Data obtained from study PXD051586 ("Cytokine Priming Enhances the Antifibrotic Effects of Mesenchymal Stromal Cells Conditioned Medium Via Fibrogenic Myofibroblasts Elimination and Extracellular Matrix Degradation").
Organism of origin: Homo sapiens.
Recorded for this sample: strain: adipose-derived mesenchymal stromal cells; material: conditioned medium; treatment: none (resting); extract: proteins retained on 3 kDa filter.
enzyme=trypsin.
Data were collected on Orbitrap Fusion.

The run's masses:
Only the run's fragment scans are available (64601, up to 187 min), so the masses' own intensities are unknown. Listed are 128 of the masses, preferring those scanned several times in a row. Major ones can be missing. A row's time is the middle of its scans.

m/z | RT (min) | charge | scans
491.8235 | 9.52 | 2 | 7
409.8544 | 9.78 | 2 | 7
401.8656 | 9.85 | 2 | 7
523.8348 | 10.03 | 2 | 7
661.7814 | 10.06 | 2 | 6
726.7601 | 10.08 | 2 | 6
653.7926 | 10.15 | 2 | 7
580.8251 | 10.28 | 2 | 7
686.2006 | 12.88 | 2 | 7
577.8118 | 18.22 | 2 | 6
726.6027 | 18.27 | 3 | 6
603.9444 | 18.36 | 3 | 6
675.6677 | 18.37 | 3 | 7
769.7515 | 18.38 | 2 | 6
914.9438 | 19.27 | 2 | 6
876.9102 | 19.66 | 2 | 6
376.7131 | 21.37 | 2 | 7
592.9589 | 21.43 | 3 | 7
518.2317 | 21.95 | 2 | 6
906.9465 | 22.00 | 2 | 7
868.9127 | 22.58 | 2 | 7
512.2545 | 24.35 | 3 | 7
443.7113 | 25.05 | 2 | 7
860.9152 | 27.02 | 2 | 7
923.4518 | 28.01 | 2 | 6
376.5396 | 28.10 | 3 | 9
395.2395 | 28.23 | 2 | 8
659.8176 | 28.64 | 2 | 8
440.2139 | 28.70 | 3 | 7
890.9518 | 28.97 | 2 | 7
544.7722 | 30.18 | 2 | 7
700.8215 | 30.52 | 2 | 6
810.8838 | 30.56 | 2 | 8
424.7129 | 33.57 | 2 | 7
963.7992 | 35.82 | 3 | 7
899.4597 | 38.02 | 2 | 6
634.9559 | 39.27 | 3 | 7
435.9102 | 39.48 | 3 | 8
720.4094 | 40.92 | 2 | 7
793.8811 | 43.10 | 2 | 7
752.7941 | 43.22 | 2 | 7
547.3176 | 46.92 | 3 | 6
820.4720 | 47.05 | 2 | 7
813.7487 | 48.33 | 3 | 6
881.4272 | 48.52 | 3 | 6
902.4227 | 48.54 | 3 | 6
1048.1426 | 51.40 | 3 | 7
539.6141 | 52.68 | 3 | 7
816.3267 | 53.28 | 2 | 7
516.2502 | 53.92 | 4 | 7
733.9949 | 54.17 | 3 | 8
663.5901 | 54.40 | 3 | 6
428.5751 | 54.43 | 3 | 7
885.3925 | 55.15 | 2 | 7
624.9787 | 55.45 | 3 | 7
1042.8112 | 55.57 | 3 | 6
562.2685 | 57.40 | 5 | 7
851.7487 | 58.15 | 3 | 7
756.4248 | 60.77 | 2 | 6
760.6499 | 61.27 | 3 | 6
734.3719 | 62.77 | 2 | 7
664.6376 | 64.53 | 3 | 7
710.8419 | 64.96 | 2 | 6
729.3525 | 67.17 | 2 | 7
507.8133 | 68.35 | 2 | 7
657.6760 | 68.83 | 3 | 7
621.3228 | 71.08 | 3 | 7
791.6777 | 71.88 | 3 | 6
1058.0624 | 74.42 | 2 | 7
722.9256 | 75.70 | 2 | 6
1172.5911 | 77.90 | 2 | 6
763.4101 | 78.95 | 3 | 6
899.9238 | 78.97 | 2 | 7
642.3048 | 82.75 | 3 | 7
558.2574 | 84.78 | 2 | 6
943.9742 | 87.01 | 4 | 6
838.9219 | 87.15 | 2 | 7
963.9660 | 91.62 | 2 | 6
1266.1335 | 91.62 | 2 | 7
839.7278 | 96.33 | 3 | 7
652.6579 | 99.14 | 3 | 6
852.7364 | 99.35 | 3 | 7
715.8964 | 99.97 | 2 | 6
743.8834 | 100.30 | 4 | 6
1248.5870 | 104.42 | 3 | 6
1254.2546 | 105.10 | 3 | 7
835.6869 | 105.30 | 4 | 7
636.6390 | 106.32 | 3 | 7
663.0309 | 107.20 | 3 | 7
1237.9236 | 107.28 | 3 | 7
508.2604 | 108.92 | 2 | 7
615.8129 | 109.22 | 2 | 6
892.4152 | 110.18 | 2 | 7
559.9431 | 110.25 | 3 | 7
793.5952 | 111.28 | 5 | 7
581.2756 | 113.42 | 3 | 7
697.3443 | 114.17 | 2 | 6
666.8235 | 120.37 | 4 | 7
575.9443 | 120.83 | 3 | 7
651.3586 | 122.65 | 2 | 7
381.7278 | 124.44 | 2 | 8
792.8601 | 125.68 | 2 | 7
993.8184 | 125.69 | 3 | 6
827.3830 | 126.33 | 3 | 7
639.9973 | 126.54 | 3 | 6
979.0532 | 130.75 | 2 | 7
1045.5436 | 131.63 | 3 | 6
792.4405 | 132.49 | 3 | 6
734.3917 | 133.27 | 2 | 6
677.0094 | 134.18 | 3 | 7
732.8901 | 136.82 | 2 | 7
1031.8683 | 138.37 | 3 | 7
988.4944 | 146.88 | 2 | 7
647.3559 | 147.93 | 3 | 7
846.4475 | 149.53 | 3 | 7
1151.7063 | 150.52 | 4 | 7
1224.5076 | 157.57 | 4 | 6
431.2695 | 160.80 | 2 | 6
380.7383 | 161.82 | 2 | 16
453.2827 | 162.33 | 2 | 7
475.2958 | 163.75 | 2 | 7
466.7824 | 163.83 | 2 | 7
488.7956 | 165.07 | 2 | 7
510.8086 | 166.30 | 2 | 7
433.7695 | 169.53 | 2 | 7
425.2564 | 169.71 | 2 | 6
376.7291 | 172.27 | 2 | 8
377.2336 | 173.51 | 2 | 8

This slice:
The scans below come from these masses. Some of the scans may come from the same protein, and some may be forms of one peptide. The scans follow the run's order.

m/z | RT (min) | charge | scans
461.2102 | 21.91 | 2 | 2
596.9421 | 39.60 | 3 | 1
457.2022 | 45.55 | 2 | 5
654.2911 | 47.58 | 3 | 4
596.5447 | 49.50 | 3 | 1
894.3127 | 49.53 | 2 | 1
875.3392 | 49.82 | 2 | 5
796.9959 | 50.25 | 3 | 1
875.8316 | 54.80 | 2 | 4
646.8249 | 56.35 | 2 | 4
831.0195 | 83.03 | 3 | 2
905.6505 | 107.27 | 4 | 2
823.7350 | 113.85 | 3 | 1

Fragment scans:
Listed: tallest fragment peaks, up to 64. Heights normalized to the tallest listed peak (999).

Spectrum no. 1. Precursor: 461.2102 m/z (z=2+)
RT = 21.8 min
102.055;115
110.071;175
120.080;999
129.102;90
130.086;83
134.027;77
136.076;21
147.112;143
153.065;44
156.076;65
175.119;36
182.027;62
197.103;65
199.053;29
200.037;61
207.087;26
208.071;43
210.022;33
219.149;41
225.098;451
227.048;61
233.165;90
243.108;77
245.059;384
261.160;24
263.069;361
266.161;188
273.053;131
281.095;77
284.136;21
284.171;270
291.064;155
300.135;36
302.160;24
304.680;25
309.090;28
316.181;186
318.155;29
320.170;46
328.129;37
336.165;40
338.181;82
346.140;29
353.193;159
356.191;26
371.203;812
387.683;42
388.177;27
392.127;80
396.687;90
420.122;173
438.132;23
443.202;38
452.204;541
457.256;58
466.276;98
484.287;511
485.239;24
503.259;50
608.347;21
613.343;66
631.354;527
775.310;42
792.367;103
Matched peaks: 147.112 y1, 284.171 y2, 371.203 y3, 484.287 y4, 631.354 y5, 316.181 y5²⁺, 792.367 y6, 396.687 y6²⁺, 291.064 b2, 438.132 b3, 775.310 b6, 129.102 y1-H2O, 130.086 y1-NH3, 266.161 y2-H2O, 353.193 y3-H2O, 466.276 y4-H2O, 613.343 y5-H2O, 387.683 y6-H2O²⁺, 388.177 y6-NH3²⁺, 273.053 b2-H2O, 420.122 b3-H2O, 102.055 a1, 263.069 a2, 452.204 prec-H2O²⁺, 197.103 SH-CO internal, 207.087 SH-H2O internal, 225.098 SH internal, 233.165 FL-CO internal, 261.160 FL internal, 281.095 C(cm)F-CO internal, 309.090 C(cm)F internal, 320.170 LSH-H2O internal, 338.181 LSH internal, 110.071 immonium H, 120.080 immonium F
Peptide: EC(cm)FLSHK (prob. 0.99)
Protein: Albumin (ALB, P02769, Bos taurus), a common contaminant

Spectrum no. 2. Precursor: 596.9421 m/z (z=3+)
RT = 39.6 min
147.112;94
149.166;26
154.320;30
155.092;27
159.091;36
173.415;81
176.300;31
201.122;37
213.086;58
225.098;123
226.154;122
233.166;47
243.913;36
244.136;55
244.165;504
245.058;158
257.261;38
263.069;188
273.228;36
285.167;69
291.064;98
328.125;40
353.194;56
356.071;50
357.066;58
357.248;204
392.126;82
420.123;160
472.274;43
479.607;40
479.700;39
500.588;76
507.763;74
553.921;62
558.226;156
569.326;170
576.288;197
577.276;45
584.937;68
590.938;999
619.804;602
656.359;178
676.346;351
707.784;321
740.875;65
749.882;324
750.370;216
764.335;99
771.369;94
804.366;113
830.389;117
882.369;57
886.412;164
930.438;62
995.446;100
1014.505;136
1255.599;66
Against scan 1, this peptide measures about 867.40 Da heavier. The peaks in common include that scan's b2 and y1. Shifted by that mass, divided by the ion's charge: that scan's y5²⁺ to 749.882 (y13²⁺ here), y6²⁺ to 830.389 (y14²⁺ here).
Matched peaks: 147.112 y1, 244.165 y2, 357.248 y3, 472.274 y4, 569.326 y5, 285.167 y5²⁺, 656.359 y6, 886.412 y8, 1014.505 y9, 507.763 y9²⁺, 576.288 y10²⁺, 619.804 y11²⁺, 676.346 y12²⁺, 749.882 y13²⁺, 830.389 y14²⁺, 291.064 b2, 226.154 y2-H2O, 740.875 y13-H2O²⁺, 420.123 b3-H2O, 558.226 b9-H2O²⁺, 707.784 b12-H2O²⁺, 263.069 a2, 590.938 prec-H2O³⁺, 201.122 LS internal, 213.086 PD internal, 225.098 SH internal, 353.194 SHK internal
Peptide: EC(cm)FLSHKDDSPDLPK (prob. 0.99)
Protein: Albumin (ALB, P02769, Bos taurus), a common contaminant

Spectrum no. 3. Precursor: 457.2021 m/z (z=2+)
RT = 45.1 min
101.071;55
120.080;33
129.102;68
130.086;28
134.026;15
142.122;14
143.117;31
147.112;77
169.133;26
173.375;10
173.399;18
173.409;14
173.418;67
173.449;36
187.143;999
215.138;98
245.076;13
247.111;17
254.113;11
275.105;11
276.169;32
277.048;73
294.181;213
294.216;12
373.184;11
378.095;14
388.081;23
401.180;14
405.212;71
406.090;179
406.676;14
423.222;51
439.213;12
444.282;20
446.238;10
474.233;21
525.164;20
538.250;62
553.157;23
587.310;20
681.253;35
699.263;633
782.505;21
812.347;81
Matched peaks: 147.112 y1, 294.181 y2, 423.222 y3, 538.250 y4, 699.263 y5, 812.347 y6, 406.676 y6²⁺, 215.138 b2, 129.102 y1-H2O, 130.086 y1-NH3, 276.169 y2-H2O, 405.212 y3-H2O, 681.253 y5-H2O, 187.143 a2, 245.076 DE internal, 247.111 LC(cm)-CO internal, 275.105 LC(cm) internal, 277.048 C(cm)D internal, 388.081 C(cm)DE-H2O internal, 406.090 C(cm)DE internal, 553.157 C(cm)DEF internal, 120.080 immonium F
Peptide: TLC(cm)DEFK (prob. 0.99)
Protein: Albumin (ALB, P02769, Bos taurus), a common contaminant

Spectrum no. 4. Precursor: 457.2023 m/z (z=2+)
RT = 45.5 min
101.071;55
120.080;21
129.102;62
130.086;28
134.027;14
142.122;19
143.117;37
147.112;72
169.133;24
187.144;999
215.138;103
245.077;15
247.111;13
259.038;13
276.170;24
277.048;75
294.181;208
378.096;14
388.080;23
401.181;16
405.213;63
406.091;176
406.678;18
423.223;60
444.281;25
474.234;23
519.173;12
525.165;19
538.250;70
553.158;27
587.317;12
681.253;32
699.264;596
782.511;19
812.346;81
Same precursor as scan 3 and at about the same time. Recurring here: that scan's b2, y1, y2, y3, y4, y5, y6 and y6²⁺.
Matched peaks: 147.112 y1, 294.181 y2, 423.223 y3, 538.250 y4, 699.264 y5, 812.346 y6, 406.678 y6²⁺, 215.138 b2, 129.102 y1-H2O, 130.086 y1-NH3, 276.170 y2-H2O, 405.213 y3-H2O, 681.253 y5-H2O, 187.144 a2, 245.077 DE internal, 277.048 C(cm)D internal, 388.080 C(cm)DE-H2O internal, 406.091 C(cm)DE internal, 519.173 LC(cm)DE internal, 553.158 C(cm)DEF internal, 120.080 immonium F
Peptide: TLC(cm)DEFK (prob. 0.99)
Protein: Albumin (ALB, P02769, Bos taurus), a common contaminant

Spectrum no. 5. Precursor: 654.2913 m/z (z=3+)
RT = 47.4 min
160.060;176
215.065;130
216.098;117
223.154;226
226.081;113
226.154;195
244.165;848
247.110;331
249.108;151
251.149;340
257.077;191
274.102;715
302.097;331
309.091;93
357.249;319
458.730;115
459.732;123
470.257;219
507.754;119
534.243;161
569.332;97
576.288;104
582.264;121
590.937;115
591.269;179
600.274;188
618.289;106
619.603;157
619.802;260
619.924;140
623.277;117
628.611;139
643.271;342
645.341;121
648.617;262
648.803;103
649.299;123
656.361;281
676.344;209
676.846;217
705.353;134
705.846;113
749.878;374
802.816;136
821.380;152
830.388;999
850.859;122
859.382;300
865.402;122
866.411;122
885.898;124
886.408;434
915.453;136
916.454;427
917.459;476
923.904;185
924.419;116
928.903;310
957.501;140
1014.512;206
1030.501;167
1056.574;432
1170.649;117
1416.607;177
Matched peaks: no ion series assigned
Peptide: no reliable match

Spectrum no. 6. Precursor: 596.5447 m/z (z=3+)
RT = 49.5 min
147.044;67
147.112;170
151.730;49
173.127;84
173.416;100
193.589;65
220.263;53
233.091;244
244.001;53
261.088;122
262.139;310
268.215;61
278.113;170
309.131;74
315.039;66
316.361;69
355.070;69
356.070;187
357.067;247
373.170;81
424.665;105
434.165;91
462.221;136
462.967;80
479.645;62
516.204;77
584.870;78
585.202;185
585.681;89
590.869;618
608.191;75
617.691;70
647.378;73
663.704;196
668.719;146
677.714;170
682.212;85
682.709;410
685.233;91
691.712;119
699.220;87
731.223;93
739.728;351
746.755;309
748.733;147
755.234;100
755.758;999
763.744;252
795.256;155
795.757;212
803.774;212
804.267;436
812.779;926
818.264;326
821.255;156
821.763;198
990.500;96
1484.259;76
Matched peaks: 147.112 y1, 262.139 y2, 462.221 y4, 677.714 y10²⁺, 755.758 y12²⁺, 812.779 y13²⁺, 278.113 b2, 373.170 y3-H2O, 746.755 y12-H2O²⁺, 803.774 y13-H2O²⁺, 804.267 y13-NH3²⁺, 261.088 b2-NH3, 590.869 prec-NH3³⁺
Peptide: YNGVFQEC(cm)C(cm)QAEDK + a calcium ion in place of two protons (+37.947 Da) (site open) (prob. 0.40); alternatively none of these (prob. 0.60)
Protein: Albumin (ALB, P02769, Bos taurus), a common contaminant, if the peptide is right

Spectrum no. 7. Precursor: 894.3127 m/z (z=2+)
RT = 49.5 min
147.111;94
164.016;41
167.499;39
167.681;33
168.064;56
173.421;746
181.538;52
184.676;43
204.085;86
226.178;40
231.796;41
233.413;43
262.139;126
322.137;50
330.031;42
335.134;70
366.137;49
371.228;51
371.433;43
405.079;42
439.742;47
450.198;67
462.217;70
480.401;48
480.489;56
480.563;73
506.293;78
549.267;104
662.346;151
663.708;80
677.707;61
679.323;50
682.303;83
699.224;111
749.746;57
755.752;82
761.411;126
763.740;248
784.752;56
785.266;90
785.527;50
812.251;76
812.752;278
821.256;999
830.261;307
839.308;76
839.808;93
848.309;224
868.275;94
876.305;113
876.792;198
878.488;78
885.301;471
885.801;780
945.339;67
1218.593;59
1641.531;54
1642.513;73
Matched peaks: 147.111 y1, 262.139 y2, 462.217 y4, 677.707 y10²⁺, 755.752 y12²⁺, 335.134 b3, 876.305 b7, 1641.531 b13, 885.301 prec-H2O²⁺, 885.801 prec-NH3²⁺
Peptide: YNGVFQEC(cm)C(cm)QAEDK, carrying a calcium ion in place of two protons (+37.947 Da) at an undetermined site (prob. 0.60); alternatively none of these (prob. 0.40)
Protein: Albumin (ALB, P02769, Bos taurus), a common contaminant, if the peptide is right

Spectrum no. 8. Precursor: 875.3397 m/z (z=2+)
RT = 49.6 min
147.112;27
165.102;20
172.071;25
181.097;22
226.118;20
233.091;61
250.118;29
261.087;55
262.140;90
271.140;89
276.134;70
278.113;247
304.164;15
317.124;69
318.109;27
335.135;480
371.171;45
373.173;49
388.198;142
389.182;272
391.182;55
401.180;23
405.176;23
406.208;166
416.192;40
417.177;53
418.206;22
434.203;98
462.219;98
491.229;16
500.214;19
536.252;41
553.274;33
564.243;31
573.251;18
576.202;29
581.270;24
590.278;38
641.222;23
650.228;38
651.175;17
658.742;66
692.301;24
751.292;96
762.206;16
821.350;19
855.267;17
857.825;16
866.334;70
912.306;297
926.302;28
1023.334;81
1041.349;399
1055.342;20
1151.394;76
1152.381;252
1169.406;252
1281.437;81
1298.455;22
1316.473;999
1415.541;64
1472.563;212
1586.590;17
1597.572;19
Matched peaks: 147.112 y1, 262.140 y2, 391.182 y3, 462.219 y4, 590.278 y5, 751.292 y6, 912.306 y7, 1041.349 y8, 1169.406 y9, 1316.473 y10, 658.742 y10²⁺, 1415.541 y11, 1472.563 y12, 278.113 b2, 335.135 b3, 434.203 b4, 581.270 b5, 373.173 y3-H2O, 573.251 y5-NH3, 1023.334 y8-H2O, 1151.394 y9-H2O, 1152.381 y9-NH3, 576.202 y9-H2O²⁺, 1298.455 y10-H2O, 650.228 y10-NH3²⁺, 261.087 b2-NH3, 317.124 b3-H2O, 318.109 b3-NH3, 416.192 b4-H2O, 417.177 b4-NH3, 564.243 b5-NH3, 692.301 b6-NH3, 821.350 b7-NH3, 250.118 a2, 406.208 a4, 553.274 a5, 866.334 prec-H2O²⁺, 172.071 NG internal, 271.140 NGV internal, 276.134 FQ internal, 304.164 GVF internal, 405.176 FQE internal, 418.206 NGVF internal
Peptide: YNGVFQEC(cm)C(cm)QAEDK (prob. 0.98)
Protein: Albumin (ALB, P02769, Bos taurus), a common contaminant

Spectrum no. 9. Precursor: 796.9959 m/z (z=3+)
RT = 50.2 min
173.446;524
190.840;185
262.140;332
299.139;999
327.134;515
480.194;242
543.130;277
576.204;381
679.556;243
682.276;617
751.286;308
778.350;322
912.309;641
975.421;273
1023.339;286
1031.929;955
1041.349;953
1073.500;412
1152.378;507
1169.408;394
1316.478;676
Relative to scan 8, this peptide measures about 639.30 Da heavier. Recurring here: that scan's y2, y6, y7, y8, y9 and y10. Moved by the same mass: that scan's b4 to 1073.500 (b9 here).
Matched peaks: 262.140 y2, 751.286 y6, 912.309 y7, 1041.349 y8, 1169.408 y9, 1316.478 y10, 1031.929 y17²⁺, 327.134 b2, 1073.500 b9, 1023.339 y8-H2O, 1152.378 y9-NH3, 576.204 y9-H2O²⁺, 299.139 a2
Peptide: YYANKYNGVFQEC(cm)C(cm)QAEDK (prob. 0.90)
Protein: Albumin (ALB, P02769, Bos taurus), a common contaminant

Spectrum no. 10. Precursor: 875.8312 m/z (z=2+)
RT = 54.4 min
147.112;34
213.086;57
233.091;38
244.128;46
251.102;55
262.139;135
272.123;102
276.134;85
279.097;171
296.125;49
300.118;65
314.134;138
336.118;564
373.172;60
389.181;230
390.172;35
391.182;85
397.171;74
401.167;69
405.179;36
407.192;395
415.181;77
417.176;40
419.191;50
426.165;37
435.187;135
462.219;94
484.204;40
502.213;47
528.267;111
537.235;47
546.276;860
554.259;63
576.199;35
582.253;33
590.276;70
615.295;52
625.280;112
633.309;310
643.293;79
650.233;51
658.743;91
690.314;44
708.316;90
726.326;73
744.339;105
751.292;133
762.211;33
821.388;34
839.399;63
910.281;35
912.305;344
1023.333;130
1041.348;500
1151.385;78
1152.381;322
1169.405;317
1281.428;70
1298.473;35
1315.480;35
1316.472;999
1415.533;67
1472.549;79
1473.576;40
Against scan 8, the neutral mass is about 0.98 Da heavier. Shared peaks include that scan's y5, y6, y7, y8, y9, y10, y10²⁺ and y11. Moved by the same mass: scan 8's b2 to 279.097, b3 to 336.118, b4 to 435.187, b5 to 582.253.
Matched peaks: 147.112 y1, 262.139 y2, 391.182 y3, 462.219 y4, 590.276 y5, 751.292 y6, 912.305 y7, 1041.348 y8, 1169.405 y9, 1316.472 y10, 658.743 y10²⁺, 1415.533 y11, 279.097 b2, 336.118 b3, 435.187 b4, 582.253 b5, 244.128 y2-H2O, 373.172 y3-H2O, 1023.333 y8-H2O, 1151.385 y9-H2O, 1152.381 y9-NH3, 576.199 y9-H2O²⁺, 1298.473 y10-H2O, 650.233 y10-NH3²⁺, 417.176 b4-H2O, 251.102 a2, 407.192 a4, 554.259 a5, 272.123 N(deam)GV internal, 276.134 FQ internal, 405.179 FQE internal, 419.191 N(deam)GVF internal
Peptide: YN(deam)GVFQEC(cm)C(cm)QAEDK (prob. 0.98)
Protein: Albumin (ALB, P02769, Bos taurus), a common contaminant

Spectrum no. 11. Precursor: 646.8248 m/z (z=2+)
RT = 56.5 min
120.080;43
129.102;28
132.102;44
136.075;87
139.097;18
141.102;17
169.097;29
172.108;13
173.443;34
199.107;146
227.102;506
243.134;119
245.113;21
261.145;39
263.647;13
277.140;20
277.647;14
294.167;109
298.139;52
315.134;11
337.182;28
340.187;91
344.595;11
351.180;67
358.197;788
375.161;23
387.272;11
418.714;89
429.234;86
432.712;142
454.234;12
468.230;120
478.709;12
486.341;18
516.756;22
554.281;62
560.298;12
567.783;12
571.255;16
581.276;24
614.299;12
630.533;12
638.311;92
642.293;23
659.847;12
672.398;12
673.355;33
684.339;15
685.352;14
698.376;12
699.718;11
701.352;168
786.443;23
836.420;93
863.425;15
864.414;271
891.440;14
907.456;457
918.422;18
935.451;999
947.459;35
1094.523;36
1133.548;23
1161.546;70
Matched peaks: 132.102 y1, 261.145 y2, 358.197 y3, 429.234 y4, 294.167 b2, 554.281 b4, 701.352 b5, 351.180 b5²⁺, 864.414 b6, 432.712 b6²⁺, 935.451 b7, 468.230 b7²⁺, 516.756 b8²⁺, 1161.546 b9, 581.276 b9²⁺, 243.134 y2-H2O, 340.187 y3-H2O, 277.140 b2-NH3, 918.422 b7-NH3, 673.355 a5, 836.420 a6, 907.456 a7, 1133.548 a9, 638.311 prec-NH3²⁺, 141.102 AP-CO internal, 169.097 AP internal, 199.107 PE-CO internal, 227.102 PE internal, 298.139 APE internal, 571.255 PYFY internal, 642.293 PYFYA internal, 120.080 immonium F, 136.075 immonium Y
Peptide: RHPYFYAPEL (prob. 0.99)
Protein: Albumin (ALB, P02769, Bos taurus), a common contaminant

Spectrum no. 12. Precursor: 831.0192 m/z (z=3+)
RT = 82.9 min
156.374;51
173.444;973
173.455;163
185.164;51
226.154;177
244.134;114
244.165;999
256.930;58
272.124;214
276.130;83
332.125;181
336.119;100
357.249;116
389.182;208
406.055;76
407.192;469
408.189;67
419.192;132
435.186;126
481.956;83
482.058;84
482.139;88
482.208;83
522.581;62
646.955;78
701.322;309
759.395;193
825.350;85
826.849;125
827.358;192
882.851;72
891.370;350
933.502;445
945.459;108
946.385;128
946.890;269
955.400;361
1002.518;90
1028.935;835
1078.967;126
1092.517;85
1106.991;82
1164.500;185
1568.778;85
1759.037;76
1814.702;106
Compared with scan 10, the neutral mass is about 740.39 Da heavier. Recurring here: scan 10's b3 and b4. Moved by the same mass, divided by the ion's charge: that scan's y2 to 1002.518 (y9 here), y10²⁺ to 1028.935 (y17²⁺ here).
Matched peaks: 244.165 y2, 357.249 y3, 1002.518 y9, 826.849 y14²⁺, 891.370 y15²⁺, 955.400 y16²⁺, 1028.935 y17²⁺, 1164.500 y20²⁺, 336.119 b3, 435.186 b4, 226.154 y2-H2O, 882.851 y15-NH3²⁺, 946.890 y16-NH3²⁺, 407.192 a4, 825.350 prec-NH3³⁺, 272.124 N(deam)GV internal, 419.192 N(deam)GVF internal
Peptide: YN(deam)GVFQEC(cm)C(cm)QAEDKGAC(cm)LLPK (prob. 0.98)
Protein: Albumin (ALB, P02769, Bos taurus), a common contaminant

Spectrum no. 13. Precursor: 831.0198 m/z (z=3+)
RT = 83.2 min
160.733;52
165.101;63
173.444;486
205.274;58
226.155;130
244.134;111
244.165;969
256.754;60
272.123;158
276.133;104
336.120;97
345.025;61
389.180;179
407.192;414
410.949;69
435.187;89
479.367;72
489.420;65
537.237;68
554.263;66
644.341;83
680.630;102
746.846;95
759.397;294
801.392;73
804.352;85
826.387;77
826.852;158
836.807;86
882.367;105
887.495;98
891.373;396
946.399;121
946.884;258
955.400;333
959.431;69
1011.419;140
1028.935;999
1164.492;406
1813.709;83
Same precursor as scan 12 and at about the same time. The peaks in common include that scan's b3, b4, y2, y14²⁺, y15²⁺, y16²⁺, y17²⁺ and y20²⁺.
Matched peaks: 244.165 y2, 759.397 y7, 887.495 y8, 826.852 y14²⁺, 891.373 y15²⁺, 955.400 y16²⁺, 1028.935 y17²⁺, 1164.492 y20²⁺, 336.120 b3, 435.187 b4, 226.155 y2-H2O, 882.367 y15-H2O²⁺, 946.399 y16-H2O²⁺, 946.884 y16-NH3²⁺, 407.192 a4, 272.123 N(deam)GV internal, 276.133 FQ internal
Peptide: YN(deam)GVFQEC(cm)C(cm)QAEDKGAC(cm)LLPK (prob. 0.90)
Protein: Albumin (ALB, P02769, Bos taurus), a common contaminant

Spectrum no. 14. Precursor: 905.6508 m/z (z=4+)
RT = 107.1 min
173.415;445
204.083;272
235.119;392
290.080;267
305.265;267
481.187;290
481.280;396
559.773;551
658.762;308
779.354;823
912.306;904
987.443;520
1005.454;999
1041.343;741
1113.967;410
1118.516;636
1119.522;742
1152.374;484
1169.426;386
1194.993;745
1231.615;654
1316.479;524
Against scan 9, this peptide measures about 1230.61 Da heavier. Shared peaks include that scan's y7, y8, y9 and y10.
Matched peaks: 912.306 y7, 1041.343 y8, 1169.426 y9, 1316.479 y10, 1194.993 y19²⁺, 235.119 b2, 779.354 b6, 1005.454 b8, 1118.516 b9, 559.773 b9²⁺, 1231.615 b10, 1152.374 y9-NH3, 987.443 b8-H2O, 290.080 C(cm)Q internal, 1119.522 b9 M+1
Peptide: HPYFYAPELLYYANKYNGVFQEC(cm)C(cm)QAEDK (prob. 0.90)
Protein: Albumin (ALB, P02769, Bos taurus), a common contaminant

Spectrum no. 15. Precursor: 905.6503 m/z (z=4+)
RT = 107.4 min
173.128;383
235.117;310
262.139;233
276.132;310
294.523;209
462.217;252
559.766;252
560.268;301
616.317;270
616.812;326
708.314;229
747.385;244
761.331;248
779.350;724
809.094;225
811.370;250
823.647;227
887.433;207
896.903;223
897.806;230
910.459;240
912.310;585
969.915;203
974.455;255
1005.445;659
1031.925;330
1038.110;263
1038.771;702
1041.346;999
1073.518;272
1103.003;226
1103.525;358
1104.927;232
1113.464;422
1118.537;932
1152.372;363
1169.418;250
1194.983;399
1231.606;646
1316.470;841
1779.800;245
Same precursor as scan 14 and at about the same time. Shared peaks include scan 14's b9, b9²⁺, b10, y7, y8, y9, y10 and y19²⁺.
Matched peaks: 262.139 y2, 462.217 y4, 912.310 y7, 1041.346 y8, 1169.418 y9, 1316.470 y10, 1031.925 y17²⁺, 1113.464 y18²⁺, 1194.983 y19²⁺, 235.117 b2, 708.314 b5, 779.350 b6, 1005.445 b8, 1118.537 b9, 559.766 b9²⁺, 1231.606 b10, 616.317 b10²⁺, 1152.372 y9-NH3, 1104.927 y18-NH3²⁺, 761.331 b6-H2O, 276.132 FQ internal, 560.268 b9²⁺ M+1
Peptide: HPYFYAPELLYYANKYNGVFQEC(cm)C(cm)QAEDK (prob. 0.99)
Protein: Albumin (ALB, P02769, Bos taurus), a common contaminant

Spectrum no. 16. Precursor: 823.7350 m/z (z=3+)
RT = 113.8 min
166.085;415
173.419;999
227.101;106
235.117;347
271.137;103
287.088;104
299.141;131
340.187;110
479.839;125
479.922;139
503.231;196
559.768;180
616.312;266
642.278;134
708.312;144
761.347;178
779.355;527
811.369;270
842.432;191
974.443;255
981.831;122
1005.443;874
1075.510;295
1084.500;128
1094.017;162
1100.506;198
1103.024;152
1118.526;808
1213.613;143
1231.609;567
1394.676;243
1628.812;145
Relative to scan 15, this peptide measures about 1150.39 Da lighter. Shared peaks include that scan's b2, b5, b6, b8, b9, b9²⁺, b10 and b10²⁺. Moved by the same mass: scan 15's y10 to 166.085 (y1 here).
Matched peaks: 166.085 y1, 1075.510 y9, 235.117 b2, 708.312 b5, 779.355 b6, 1005.443 b8, 503.231 b8²⁺, 1118.526 b9, 559.768 b9²⁺, 1231.609 b10, 616.312 b10²⁺, 1394.676 b11, 1103.024 b18²⁺, 761.347 b6-H2O, 1100.506 b9-H2O, 1213.613 b10-H2O, 1094.017 b18-H2O²⁺, 227.101 PE internal, 271.137 NGV internal, 340.187 PEL internal
Peptide: HPYFYAPELLYYANKYNGVF (prob. 0.90)
Protein: Albumin (ALB, P02769, Bos taurus), a common contaminant

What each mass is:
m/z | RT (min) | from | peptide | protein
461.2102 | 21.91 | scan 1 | EC(cm)FLSHK | ALB of Bos taurus, a contaminant
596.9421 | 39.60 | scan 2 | EC(cm)FLSHKDDSPDLPK | ALB of Bos taurus, a contaminant
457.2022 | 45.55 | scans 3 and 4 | TLC(cm)DEFK | ALB of Bos taurus, a contaminant
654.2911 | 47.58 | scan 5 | no label | -
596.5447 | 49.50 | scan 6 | YNGVFQEC(cm)C(cm)QAEDK and a calcium ion in place of two protons (+37.947 Da), position not fixed by the fragments (only a guess) | ALB of Bos taurus, a contaminant, if the peptide is right
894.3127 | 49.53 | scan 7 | YNGVFQEC(cm)C(cm)QAEDK plus a calcium ion in place of two protons (+37.947 Da), site not determined (uncertain) | ALB of Bos taurus, a contaminant, if the peptide is right
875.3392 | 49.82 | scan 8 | YNGVFQEC(cm)C(cm)QAEDK | ALB of Bos taurus, a contaminant
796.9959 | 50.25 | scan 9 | YYANKYNGVFQEC(cm)C(cm)QAEDK | ALB of Bos taurus, a contaminant
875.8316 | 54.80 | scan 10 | YN(deam)GVFQEC(cm)C(cm)QAEDK | ALB of Bos taurus, a contaminant
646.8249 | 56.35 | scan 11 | RHPYFYAPEL | ALB of Bos taurus, a contaminant
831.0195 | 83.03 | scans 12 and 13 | YN(deam)GVFQEC(cm)C(cm)QAEDKGAC(cm)LLPK | ALB of Bos taurus, a contaminant
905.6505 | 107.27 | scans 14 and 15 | HPYFYAPELLYYANKYNGVFQEC(cm)C(cm)QAEDK | ALB of Bos taurus, a contaminant
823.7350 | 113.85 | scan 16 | HPYFYAPELLYYANKYNGVF | ALB of Bos taurus, a contaminant

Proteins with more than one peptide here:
- Scans 1, 2, 3, 4, 8, 9, 10, 11, 12, 13, 14, 15 and 16: 9 peptides of Albumin (ALB, P02769, Bos taurus), a common contaminant. These scans cover residues 124-138, 145-151 and 168-204 of its 607 residues. Scans 6 and 7 may belong here too.